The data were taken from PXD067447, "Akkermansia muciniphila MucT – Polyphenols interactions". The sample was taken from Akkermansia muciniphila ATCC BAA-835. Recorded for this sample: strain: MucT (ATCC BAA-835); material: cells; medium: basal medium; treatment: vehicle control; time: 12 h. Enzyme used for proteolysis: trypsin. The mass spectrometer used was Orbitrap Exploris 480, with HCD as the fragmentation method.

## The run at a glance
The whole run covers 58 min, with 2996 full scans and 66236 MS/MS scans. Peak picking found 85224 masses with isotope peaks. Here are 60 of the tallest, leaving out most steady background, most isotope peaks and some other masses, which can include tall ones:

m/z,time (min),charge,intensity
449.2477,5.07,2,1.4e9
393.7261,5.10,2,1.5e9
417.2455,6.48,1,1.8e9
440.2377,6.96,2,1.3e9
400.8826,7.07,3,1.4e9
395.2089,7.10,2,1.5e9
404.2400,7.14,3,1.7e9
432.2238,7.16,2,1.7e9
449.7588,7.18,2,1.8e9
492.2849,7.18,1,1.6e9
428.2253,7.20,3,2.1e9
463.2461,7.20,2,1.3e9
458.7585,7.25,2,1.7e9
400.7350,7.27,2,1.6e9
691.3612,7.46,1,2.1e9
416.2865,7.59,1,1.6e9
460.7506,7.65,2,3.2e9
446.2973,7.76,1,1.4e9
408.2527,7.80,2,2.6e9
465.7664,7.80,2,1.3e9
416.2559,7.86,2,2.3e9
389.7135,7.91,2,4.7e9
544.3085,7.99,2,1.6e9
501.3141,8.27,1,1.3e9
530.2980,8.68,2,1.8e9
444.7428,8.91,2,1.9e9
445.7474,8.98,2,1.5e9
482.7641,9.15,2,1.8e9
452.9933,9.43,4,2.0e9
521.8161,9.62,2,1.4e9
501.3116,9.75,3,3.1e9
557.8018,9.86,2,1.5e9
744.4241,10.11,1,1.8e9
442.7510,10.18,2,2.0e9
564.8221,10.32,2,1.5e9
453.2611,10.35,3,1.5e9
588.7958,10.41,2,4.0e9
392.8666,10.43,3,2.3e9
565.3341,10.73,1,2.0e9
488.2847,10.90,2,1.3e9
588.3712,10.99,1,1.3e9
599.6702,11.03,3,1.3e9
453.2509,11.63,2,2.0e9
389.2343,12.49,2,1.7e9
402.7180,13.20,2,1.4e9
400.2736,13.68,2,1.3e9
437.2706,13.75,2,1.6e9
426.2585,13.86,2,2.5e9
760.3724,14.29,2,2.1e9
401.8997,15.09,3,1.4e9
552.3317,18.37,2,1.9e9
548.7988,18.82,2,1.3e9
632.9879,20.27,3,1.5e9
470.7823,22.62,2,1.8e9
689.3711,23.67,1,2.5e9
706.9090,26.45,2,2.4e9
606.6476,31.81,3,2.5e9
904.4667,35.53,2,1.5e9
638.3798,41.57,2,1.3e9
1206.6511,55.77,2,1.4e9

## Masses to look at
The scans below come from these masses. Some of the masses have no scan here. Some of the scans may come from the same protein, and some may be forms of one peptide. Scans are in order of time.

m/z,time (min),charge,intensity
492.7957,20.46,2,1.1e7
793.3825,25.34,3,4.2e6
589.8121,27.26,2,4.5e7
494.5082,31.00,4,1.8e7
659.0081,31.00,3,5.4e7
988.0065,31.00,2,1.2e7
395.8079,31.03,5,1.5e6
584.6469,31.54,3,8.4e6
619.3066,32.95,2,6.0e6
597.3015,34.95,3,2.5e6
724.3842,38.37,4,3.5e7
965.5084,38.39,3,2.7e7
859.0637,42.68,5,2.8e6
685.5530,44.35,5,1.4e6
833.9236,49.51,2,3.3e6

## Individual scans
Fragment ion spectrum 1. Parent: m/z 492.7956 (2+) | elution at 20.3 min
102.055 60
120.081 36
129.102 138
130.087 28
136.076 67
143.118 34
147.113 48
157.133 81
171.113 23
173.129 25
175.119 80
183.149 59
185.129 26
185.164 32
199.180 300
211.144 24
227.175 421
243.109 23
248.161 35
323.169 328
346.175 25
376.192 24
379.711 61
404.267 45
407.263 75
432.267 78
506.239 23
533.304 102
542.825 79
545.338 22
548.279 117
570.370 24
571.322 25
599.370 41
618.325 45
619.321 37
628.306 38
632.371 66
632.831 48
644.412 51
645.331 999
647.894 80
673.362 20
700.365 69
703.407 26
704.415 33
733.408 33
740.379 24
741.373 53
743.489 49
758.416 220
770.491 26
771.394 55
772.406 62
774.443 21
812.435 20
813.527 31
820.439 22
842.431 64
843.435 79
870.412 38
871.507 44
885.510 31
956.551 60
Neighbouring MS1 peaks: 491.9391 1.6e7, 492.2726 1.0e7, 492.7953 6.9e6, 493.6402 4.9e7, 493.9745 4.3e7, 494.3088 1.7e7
Peak labels:
mz,ion
175.119,y1
183.149,LP-CO internal
199.180,a2
211.144,LP internal
227.175,b2
323.169,y6^2
379.711,y7^2
548.279,y5
628.306,y6-NH3
645.331,y6
758.416,y7
871.507,y8
Candidate: ILLPGSQTR (confidence 99%)
Source protein: Fibronectin type-III domain-containing protein (Amuc_1593, B2ULM6)
Probable co-eluting peptide: SIRDVEAAVETKR (3+), giving y4 533.304, b5 571.322, y5 632.371, b6 700.365, y6 703.407, b7 771.394, y7 774.443, b8 842.431

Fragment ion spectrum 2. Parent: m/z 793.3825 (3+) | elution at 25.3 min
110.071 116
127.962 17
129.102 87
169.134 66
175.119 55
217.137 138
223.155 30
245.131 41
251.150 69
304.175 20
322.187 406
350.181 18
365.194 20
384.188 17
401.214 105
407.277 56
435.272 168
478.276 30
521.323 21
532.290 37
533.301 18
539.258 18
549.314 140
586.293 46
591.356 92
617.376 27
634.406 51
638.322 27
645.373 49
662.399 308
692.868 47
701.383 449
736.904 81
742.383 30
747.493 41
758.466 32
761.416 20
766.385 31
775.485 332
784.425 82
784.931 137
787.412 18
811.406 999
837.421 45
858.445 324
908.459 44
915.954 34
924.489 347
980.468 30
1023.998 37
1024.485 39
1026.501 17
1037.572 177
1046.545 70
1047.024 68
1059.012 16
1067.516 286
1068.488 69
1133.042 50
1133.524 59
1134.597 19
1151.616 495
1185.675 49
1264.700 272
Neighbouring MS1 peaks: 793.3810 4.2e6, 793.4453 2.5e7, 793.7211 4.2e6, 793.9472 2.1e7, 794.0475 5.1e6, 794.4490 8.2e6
Peak labels:
mz,ion
175.119,y1
217.137,a2
245.131,b2
539.258,y4
638.322,y5
766.385,y6
837.421,y7
858.445,y16^2
908.459,y8
915.954,y17^2
980.468,y18^2
1023.998,y19^2
1059.012,b20^2
1067.516,y20^2
1133.042,y21^2
Candidate: IMSSEDPGRPASEIAAQVNYSR (confidence 99%)
Source protein: Fibronectin type-III domain-containing protein (Amuc_1593, B2ULM6)
Probable co-eluting peptide: IAHLNLLPQGQPER (2+), giving b3 322.187, y3 401.214, b4 435.272, b5 549.314, y5 586.293, b6 662.399, b7 775.485, y7 811.406, y8 924.489, y9 1037.572, y10 1151.616, b11 1185.675, y11 1264.700

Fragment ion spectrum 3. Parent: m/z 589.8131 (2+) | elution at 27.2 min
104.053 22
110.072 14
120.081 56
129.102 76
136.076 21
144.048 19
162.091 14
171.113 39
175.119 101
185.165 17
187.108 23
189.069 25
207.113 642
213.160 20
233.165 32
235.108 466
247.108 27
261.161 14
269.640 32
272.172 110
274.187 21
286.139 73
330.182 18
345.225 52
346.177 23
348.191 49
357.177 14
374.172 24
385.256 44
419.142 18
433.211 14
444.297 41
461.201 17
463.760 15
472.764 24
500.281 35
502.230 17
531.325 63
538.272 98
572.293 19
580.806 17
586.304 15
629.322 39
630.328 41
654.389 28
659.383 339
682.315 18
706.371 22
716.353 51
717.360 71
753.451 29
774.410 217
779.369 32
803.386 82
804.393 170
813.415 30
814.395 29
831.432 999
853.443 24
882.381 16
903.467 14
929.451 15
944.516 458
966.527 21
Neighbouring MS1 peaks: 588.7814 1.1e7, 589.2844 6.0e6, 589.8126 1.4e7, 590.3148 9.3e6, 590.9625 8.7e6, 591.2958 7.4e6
Peak labels:
mz,ion
120.081,imm(F)
171.113,LG internal
175.119,y1
187.108,SV internal
207.113,a2
233.165,FL-CO internal
235.108,b2
261.161,FL internal
274.187,y2
286.139,LGD internal
330.182,b3-H2O
345.225,y3
348.191,b3
357.177,LGDA internal
433.211,FLGD internal
444.297,y4
463.760,y10-H2O^2
472.764,y10^2
502.230,b5-H2O
531.325,y5
580.806,parent-H2O^2
659.383,y7
774.410,y8
813.415,y9-H2O
831.432,y9
944.516,y10
Candidate: SFLGDAGSVAVR (confidence 99%)
Source protein: Fibronectin type-III domain-containing protein (Amuc_1593, B2ULM6)

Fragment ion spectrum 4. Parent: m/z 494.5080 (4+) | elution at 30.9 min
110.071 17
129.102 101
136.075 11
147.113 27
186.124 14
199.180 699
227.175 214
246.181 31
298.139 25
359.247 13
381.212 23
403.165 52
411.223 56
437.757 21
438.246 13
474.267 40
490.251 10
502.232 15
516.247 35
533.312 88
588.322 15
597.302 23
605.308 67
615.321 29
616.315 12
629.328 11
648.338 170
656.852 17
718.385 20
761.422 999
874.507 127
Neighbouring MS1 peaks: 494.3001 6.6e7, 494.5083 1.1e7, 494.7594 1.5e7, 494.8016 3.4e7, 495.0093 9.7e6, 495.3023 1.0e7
Peak labels:
mz,ion
110.071,imm(H)
136.075,imm(Y)
186.124,b2
438.246,y11^3
474.267,y4
490.251,parent-NH3^4
588.322,y10^2
597.302,y15^3
605.308,y5
648.338,y11-NH3^2
656.852,y11^2
718.385,y6
Candidate: GKDAYQHLTDKIMDAIR (confidence 90%)
Source protein: Phospholipid/glycerol acyltransferase (Amuc_0595, B2UPF5)

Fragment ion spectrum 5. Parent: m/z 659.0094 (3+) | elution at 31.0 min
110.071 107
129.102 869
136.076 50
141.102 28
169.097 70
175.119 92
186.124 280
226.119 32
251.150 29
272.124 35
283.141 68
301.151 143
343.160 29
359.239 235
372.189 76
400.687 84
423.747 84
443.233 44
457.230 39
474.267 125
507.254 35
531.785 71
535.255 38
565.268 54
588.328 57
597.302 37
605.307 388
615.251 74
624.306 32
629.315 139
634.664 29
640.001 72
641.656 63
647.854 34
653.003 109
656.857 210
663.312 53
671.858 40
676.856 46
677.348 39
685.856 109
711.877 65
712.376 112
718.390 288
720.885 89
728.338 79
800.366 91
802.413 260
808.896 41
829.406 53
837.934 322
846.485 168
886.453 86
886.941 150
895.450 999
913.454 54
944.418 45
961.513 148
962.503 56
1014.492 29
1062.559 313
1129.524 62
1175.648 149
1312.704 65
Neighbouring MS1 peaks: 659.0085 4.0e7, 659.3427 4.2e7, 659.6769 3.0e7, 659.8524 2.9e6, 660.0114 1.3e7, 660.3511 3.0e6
Same neutral mass as scan 4, at another charge and at about the same time. Shared peaks include that scan's b2, y4, y5, y6, y10^2, y11^2 and y15^3.
Peak labels:
mz,ion
110.071,imm(H)
136.076,imm(Y)
169.097,b2-NH3
175.119,y1
186.124,b2
251.150,HL internal
283.141,b3-H2O
301.151,b3
359.239,y3
372.189,b4
400.687,b7^2
423.747,y7^2
457.230,b8^2
474.267,y4
507.254,a5
531.785,y9^2
535.255,b5
565.268,b10^2
588.328,y10^2
597.302,y15^3
605.307,y5
629.315,b11^2
640.001,y16^3
647.854,y11-H2O^2
653.003,parent-H2O^3
656.857,y11^2
663.312,b6
676.856,b12-H2O^2
677.348,b12-NH3^2
685.856,b12^2
711.877,y12-H2O^2
712.376,y12-NH3^2
718.390,y6
720.885,y12^2
800.366,b7
802.413,y13^2
808.896,b14^2
837.934,y14^2
846.485,y7
886.453,y15-H2O^2
886.941,y15-NH3^2
895.450,y15^2
913.454,b8
961.513,y8
1014.492,b9
1062.559,y9
1129.524,b10
1175.648,y10
1312.704,y11
Candidate: GKDAYQHLTDKIMDAIR (confidence 99%)
Source protein: Phospholipid/glycerol acyltransferase (Amuc_0595, B2UPF5)

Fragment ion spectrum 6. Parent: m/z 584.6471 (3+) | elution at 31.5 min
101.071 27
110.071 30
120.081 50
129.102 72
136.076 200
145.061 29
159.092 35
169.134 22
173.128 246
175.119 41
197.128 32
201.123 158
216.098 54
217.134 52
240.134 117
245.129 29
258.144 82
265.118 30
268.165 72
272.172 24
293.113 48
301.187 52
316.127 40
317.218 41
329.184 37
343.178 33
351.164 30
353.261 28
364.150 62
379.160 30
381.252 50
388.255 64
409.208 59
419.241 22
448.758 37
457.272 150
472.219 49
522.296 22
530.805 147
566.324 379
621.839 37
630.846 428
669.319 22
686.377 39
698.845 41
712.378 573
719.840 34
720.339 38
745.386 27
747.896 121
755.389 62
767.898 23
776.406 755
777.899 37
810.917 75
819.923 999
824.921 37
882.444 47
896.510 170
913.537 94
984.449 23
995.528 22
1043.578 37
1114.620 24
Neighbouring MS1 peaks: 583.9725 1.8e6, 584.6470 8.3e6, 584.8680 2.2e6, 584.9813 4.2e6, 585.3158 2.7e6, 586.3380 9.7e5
Peak labels:
mz,ion
120.081,imm(F)
136.076,imm(Y)
145.061,SG internal
173.128,a2
175.119,y1
201.123,b2
216.098,SGA internal
217.134,FP-CO internal
240.134,b3-H2O
245.129,FP internal
258.144,b3
265.118,YE-CO internal
268.165,PIG internal
272.172,y2
293.113,YE internal
301.187,a4
329.184,b4
364.150,AYE internal
379.160,SGAY internal
419.241,y3
448.758,y8-NH3^2
457.272,y8^2
522.296,y9-NH3^2
530.805,y9^2
566.324,y10^2
621.839,y11-H2O^2
630.846,y11^2
686.377,y6-NH3
712.378,y12^2
747.896,y13^2
767.898,y14-NH3^2
776.406,y14^2
810.917,y15-H2O^2
819.923,y15^2
896.510,y8-NH3
913.537,y8
1043.578,y9-NH3
1114.620,y10-NH3
Candidate: ISGAYEAFPIGARFPR (confidence 99%)
Source protein: Phospholipid/glycerol acyltransferase (Amuc_0595, B2UPF5)

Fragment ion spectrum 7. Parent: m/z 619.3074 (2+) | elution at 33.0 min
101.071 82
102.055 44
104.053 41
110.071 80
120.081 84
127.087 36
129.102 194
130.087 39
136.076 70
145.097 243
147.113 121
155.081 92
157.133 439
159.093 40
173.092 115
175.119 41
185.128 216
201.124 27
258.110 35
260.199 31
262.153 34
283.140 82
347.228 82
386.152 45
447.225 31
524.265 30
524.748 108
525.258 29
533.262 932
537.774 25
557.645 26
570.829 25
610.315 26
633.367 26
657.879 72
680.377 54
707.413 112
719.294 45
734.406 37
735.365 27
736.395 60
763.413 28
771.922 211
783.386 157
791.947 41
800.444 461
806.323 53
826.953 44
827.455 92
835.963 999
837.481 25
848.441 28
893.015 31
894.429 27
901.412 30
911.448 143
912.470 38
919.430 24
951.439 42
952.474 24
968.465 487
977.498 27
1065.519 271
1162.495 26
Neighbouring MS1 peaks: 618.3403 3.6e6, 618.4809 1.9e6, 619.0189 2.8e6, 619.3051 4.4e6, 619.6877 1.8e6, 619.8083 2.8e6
Peak labels:
mz,ion
101.071,imm(Q)
120.081,imm(F)
129.102,y1-H2O
130.087,y1-NH3
145.097,a2
147.113,y1
155.081,b2-H2O
159.093,imm(W)
173.092,b2
201.124,SI internal
260.199,y2
283.140,PGQ internal
347.228,y3
386.152,PGQC internal
447.225,y7-H2O^2
524.748,y9-NH3^2
533.262,y9^2
680.377,y5
719.294,PGQCFW internal
783.386,y6
911.448,y7
951.439,y8-NH3
968.465,y8
1065.519,y9
Candidate: TAPGQCFWSIK (confidence 99%)
Source protein: Fibronectin type-III domain-containing protein (Amuc_1593, B2ULM6)

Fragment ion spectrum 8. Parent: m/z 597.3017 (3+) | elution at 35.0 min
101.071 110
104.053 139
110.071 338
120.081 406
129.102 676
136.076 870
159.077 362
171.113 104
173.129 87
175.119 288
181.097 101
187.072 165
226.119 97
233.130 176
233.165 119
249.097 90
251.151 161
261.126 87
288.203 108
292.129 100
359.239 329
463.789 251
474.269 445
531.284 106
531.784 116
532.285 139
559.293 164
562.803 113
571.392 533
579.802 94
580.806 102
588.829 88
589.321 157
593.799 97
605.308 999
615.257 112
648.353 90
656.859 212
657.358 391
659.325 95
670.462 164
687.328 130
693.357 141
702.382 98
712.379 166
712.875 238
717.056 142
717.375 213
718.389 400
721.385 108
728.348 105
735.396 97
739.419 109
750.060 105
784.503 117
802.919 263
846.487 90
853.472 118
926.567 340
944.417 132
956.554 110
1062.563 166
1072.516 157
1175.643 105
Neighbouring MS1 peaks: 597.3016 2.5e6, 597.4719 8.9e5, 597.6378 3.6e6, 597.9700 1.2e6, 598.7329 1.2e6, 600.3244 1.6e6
Compared with scan 4, this peptide measures about 185.12 Da lighter. The peaks in common include that scan's y4, y5, y6 and y11^2.
Peak labels:
mz,ion
101.071,imm(Q)
104.053,imm(M)
110.071,imm(H)
136.076,imm(Y)
159.077,a2
175.119,y1
187.072,b2
251.151,HL internal
288.203,y2
292.129,YQ internal
359.239,y3
474.269,y4
531.784,y9^2
532.285,y9^2+i
579.802,y10-NH3^2
605.308,y5
615.257,b5
648.353,y11-NH3^2
656.859,y11^2
712.379,y12-NH3^2
712.875,y12-NH3^2+i
718.389,y6
728.348,b6
846.487,y7
944.417,b8
1062.563,y9
1072.516,b9
1175.643,y10
Candidate: DAYQHLTDKIMDAIR (confidence 99%)
Source protein: Phospholipid/glycerol acyltransferase (Amuc_0595, B2UPF5)

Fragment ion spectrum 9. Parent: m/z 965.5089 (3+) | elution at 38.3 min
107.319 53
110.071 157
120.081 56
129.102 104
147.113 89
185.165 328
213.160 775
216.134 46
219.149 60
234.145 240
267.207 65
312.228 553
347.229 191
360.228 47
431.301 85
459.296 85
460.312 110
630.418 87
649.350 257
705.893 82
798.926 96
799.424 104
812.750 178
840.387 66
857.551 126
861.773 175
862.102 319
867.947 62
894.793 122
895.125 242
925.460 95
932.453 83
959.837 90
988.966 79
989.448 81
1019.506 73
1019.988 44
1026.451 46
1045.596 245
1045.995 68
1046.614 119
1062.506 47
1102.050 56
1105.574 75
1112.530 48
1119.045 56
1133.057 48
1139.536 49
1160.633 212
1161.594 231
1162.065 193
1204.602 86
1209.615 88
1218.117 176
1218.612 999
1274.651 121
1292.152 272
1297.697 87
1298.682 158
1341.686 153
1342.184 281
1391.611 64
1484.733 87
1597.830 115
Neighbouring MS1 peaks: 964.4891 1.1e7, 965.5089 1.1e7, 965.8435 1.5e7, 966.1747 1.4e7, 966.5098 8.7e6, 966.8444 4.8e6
Peak labels:
mz,ion
110.071,imm(H)
120.081,imm(F)
129.102,y1-H2O
147.113,y1
185.165,a2
213.160,b2
216.134,y2-H2O
234.145,y2
312.228,b3
347.229,y3
360.228,LVF internal
431.301,a4
459.296,b4
460.312,y4
630.418,y6
649.350,y13^2
705.893,y14^2
798.926,y16^2
799.424,b15^2
857.551,y9
861.773,y25^3
862.102,y25^3+i
867.947,b16^2
894.793,y26^3
895.125,y26^3+i
925.460,b17^2
959.837,parent-NH3^3
1019.506,b19^2
1045.596,y11
1105.574,y22^2
1133.057,b22^2
1160.633,y12
1161.594,y23-NH3^2
1209.615,b24-NH3^2
1218.117,b24^2
1218.612,y24^2
1274.651,b25^2
1292.152,y25^2
1297.697,y13
1298.682,b12
1341.686,y26^2
1342.184,y26^2+i
1484.733,b14
1597.830,b15
Candidate: VLVFPEGSRTPDGEIHDGMGGIGLILSK (confidence 99%)
Source protein: Phospholipid/glycerol acyltransferase (Amuc_0595, B2UPF5)

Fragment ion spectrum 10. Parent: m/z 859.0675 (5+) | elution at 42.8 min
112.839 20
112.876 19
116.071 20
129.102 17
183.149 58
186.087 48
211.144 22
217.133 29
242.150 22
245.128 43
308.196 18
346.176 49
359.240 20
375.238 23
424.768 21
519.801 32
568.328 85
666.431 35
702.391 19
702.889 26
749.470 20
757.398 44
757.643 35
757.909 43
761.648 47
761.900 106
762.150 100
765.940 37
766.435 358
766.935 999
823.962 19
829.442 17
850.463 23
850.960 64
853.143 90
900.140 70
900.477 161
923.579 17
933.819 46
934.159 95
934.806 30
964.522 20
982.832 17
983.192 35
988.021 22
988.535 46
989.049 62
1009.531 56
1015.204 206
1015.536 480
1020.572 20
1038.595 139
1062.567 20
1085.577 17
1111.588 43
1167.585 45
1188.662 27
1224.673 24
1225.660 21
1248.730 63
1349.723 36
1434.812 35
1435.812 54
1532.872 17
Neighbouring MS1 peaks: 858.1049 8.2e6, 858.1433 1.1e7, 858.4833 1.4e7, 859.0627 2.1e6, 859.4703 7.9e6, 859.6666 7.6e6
Peak labels:
mz,ion
359.240,y3
375.238,b7-H2O^2
424.768,b8-H2O^2
519.801,b10^2
568.328,b11^2
666.431,b6
749.470,b7-H2O
900.140,y24^3
900.477,y24^3+i
923.579,b9
933.819,y25^3
934.159,y25^3+i
982.832,y26^3
988.021,y17^2
1015.204,y27^3
1015.536,y27^3+i
1020.572,b10-H2O
1038.595,b10
1062.567,y9
1248.730,b12
1349.723,y24^2
Candidate: LRPVTVTVGDPIPFTPAELNAKGKDAYQHLTDKIMDAIR (confidence 90%)
Source protein: Phospholipid/glycerol acyltransferase (Amuc_0595, B2UPF5)

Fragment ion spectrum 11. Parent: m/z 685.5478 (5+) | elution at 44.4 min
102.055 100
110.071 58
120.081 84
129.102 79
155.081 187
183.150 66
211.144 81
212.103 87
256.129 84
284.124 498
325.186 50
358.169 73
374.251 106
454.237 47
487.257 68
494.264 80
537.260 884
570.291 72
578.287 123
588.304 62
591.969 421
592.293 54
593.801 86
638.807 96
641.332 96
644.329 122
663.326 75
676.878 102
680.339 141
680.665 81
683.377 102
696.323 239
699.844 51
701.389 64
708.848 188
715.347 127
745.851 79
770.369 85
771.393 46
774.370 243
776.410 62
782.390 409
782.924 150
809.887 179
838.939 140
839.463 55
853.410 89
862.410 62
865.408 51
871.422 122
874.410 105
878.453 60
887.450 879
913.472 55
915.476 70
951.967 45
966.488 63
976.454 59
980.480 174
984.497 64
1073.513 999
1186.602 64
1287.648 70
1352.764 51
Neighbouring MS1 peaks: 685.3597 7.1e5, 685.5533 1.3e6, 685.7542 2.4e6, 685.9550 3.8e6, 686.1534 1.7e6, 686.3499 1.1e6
Peak labels:
mz,ion
102.055,imm(E)
110.071,imm(H)
120.081,imm(F)
129.102,a2
325.186,b4-H2O
374.251,y3
592.293,y5
638.807,y11^2
663.326,y6
676.878,b13^2
696.323,y12^2
745.851,y13^2
774.370,y14^2
776.410,y7
809.887,y15^2
865.408,y16-H2O^2
874.410,y16^2
913.472,y8
1352.764,b13
Candidate: VGVSPFGIWRPGVPGGIEAGVDAYEHLACDARK (confidence 90%)
Source protein: Fibronectin type-III domain-containing protein (Amuc_1593, B2ULM6)

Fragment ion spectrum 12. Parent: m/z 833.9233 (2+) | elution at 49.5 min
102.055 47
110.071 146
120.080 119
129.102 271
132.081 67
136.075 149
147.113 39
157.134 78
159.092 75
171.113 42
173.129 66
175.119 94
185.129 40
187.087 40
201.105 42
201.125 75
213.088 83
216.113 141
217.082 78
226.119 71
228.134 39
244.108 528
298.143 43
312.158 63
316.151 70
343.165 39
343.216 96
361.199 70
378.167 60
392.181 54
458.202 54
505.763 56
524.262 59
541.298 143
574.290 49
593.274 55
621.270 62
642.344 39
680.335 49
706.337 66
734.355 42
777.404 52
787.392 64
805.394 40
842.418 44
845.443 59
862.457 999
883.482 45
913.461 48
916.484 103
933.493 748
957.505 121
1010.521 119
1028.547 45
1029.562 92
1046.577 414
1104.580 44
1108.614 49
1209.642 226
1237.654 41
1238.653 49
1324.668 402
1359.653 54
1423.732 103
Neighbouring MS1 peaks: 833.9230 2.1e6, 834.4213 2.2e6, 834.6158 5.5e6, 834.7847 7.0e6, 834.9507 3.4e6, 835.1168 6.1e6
Peak labels:
mz,ion
136.075,imm(Y)
157.134,LA-CO internal
159.092,imm(W)
175.119,y1
185.129,LA internal
216.113,a2
226.119,PQ internal
244.108,b2
361.199,y2
378.167,VDY internal
392.181,DYL internal
458.202,b4
524.262,y3
593.274,a5
621.270,b5
734.355,b6
805.394,b7
862.457,y6
933.493,y7
1029.562,y8-NH3
1046.577,y8
1209.642,y9
1324.668,y10
1423.732,y11
Candidate: GWVDYLAPQLYWR (confidence 99%)
Source protein: Fibronectin type-III domain-containing protein (Amuc_1593, B2ULM6)

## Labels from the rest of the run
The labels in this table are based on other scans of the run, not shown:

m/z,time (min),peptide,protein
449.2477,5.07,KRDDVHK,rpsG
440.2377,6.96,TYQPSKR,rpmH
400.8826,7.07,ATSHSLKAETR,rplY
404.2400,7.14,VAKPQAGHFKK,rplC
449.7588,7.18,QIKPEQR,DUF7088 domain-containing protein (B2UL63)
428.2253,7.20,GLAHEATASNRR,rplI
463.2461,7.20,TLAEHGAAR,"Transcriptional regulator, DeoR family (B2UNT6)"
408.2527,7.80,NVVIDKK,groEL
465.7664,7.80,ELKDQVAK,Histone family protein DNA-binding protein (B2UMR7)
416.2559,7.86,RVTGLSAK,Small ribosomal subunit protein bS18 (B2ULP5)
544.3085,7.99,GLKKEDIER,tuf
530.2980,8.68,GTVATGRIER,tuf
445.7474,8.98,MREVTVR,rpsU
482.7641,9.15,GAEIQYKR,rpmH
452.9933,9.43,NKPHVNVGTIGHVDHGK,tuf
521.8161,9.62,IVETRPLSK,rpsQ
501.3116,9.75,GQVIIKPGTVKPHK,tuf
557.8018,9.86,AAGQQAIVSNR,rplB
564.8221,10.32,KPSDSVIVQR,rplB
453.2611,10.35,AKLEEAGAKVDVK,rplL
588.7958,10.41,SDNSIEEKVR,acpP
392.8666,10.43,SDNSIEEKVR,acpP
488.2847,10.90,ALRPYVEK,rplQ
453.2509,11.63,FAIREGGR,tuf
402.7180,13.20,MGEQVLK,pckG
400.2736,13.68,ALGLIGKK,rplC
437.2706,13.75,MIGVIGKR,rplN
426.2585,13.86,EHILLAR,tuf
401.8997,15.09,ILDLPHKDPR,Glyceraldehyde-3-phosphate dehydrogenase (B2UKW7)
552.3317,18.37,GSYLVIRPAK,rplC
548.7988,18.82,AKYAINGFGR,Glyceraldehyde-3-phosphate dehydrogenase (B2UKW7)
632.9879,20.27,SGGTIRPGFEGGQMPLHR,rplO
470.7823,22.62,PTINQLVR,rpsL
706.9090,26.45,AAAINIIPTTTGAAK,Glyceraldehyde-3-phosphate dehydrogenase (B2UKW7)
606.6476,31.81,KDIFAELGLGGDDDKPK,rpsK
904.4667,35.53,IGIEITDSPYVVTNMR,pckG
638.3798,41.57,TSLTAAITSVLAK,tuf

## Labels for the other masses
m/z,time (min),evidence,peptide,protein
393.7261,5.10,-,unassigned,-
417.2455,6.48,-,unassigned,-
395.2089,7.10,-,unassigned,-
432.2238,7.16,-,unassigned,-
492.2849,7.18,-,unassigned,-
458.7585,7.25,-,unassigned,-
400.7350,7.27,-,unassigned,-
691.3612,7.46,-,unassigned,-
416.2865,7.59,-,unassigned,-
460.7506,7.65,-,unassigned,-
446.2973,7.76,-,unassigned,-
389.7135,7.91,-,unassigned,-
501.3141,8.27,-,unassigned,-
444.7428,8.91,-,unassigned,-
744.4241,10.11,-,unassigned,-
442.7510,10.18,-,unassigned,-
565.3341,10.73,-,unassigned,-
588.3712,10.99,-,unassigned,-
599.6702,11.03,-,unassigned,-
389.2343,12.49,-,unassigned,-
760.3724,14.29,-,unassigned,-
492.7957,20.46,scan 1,ILLPGSQTR,Fibronectin type-III domain-containing protein (B2ULM6)
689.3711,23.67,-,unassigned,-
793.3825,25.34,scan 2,IMSSEDPGRPASEIAAQVNYSR,Fibronectin type-III domain-containing protein (B2ULM6)
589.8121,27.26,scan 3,SFLGDAGSVAVR,Fibronectin type-III domain-containing protein (B2ULM6)
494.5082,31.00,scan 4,GKDAYQHLTDKIMDAIR,Phospholipid/glycerol acyltransferase (B2UPF5)
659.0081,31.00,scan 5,GKDAYQHLTDKIMDAIR,Phospholipid/glycerol acyltransferase (B2UPF5)
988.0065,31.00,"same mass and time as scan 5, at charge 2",GKDAYQHLTDKIMDAIR,Phospholipid/glycerol acyltransferase (B2UPF5)
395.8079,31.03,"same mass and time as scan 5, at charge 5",GKDAYQHLTDKIMDAIR,Phospholipid/glycerol acyltransferase (B2UPF5)
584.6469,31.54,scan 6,ISGAYEAFPIGARFPR,Phospholipid/glycerol acyltransferase (B2UPF5)
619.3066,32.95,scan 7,TAPGQCFWSIK,Fibronectin type-III domain-containing protein (B2ULM6)
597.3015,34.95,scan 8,DAYQHLTDKIMDAIR,Phospholipid/glycerol acyltransferase (B2UPF5)
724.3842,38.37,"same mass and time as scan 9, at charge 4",VLVFPEGSRTPDGEIHDGMGGIGLILSK,Phospholipid/glycerol acyltransferase (B2UPF5)
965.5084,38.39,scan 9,VLVFPEGSRTPDGEIHDGMGGIGLILSK,Phospholipid/glycerol acyltransferase (B2UPF5)
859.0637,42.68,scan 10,LRPVTVTVGDPIPFTPAELNAKGKDAYQHLTDKIMDAIR,Phospholipid/glycerol acyltransferase (B2UPF5)
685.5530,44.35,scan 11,VGVSPFGIWRPGVPGGIEAGVDAYEHLACDARK,Fibronectin type-III domain-containing protein (B2ULM6)
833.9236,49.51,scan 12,GWVDYLAPQLYWR,Fibronectin type-III domain-containing protein (B2ULM6)
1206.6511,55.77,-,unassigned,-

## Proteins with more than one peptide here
- Scans 1, 2, 3, 7, 11 and 12: 6 peptides of Fibronectin type-III domain-containing protein (Amuc_1593, B2ULM6). These scans cover residues 250-282, 287-299, 332-353, 358-368, 445-453 and 459-470 of its 486 residues.
- Scans 4, 5, 6, 8, 9 and 10: 5 peptides of Phospholipid/glycerol acyltransferase (Amuc_0595, B2UPF5). These scans cover residues 107-134 and 144-198 of its 203 residues.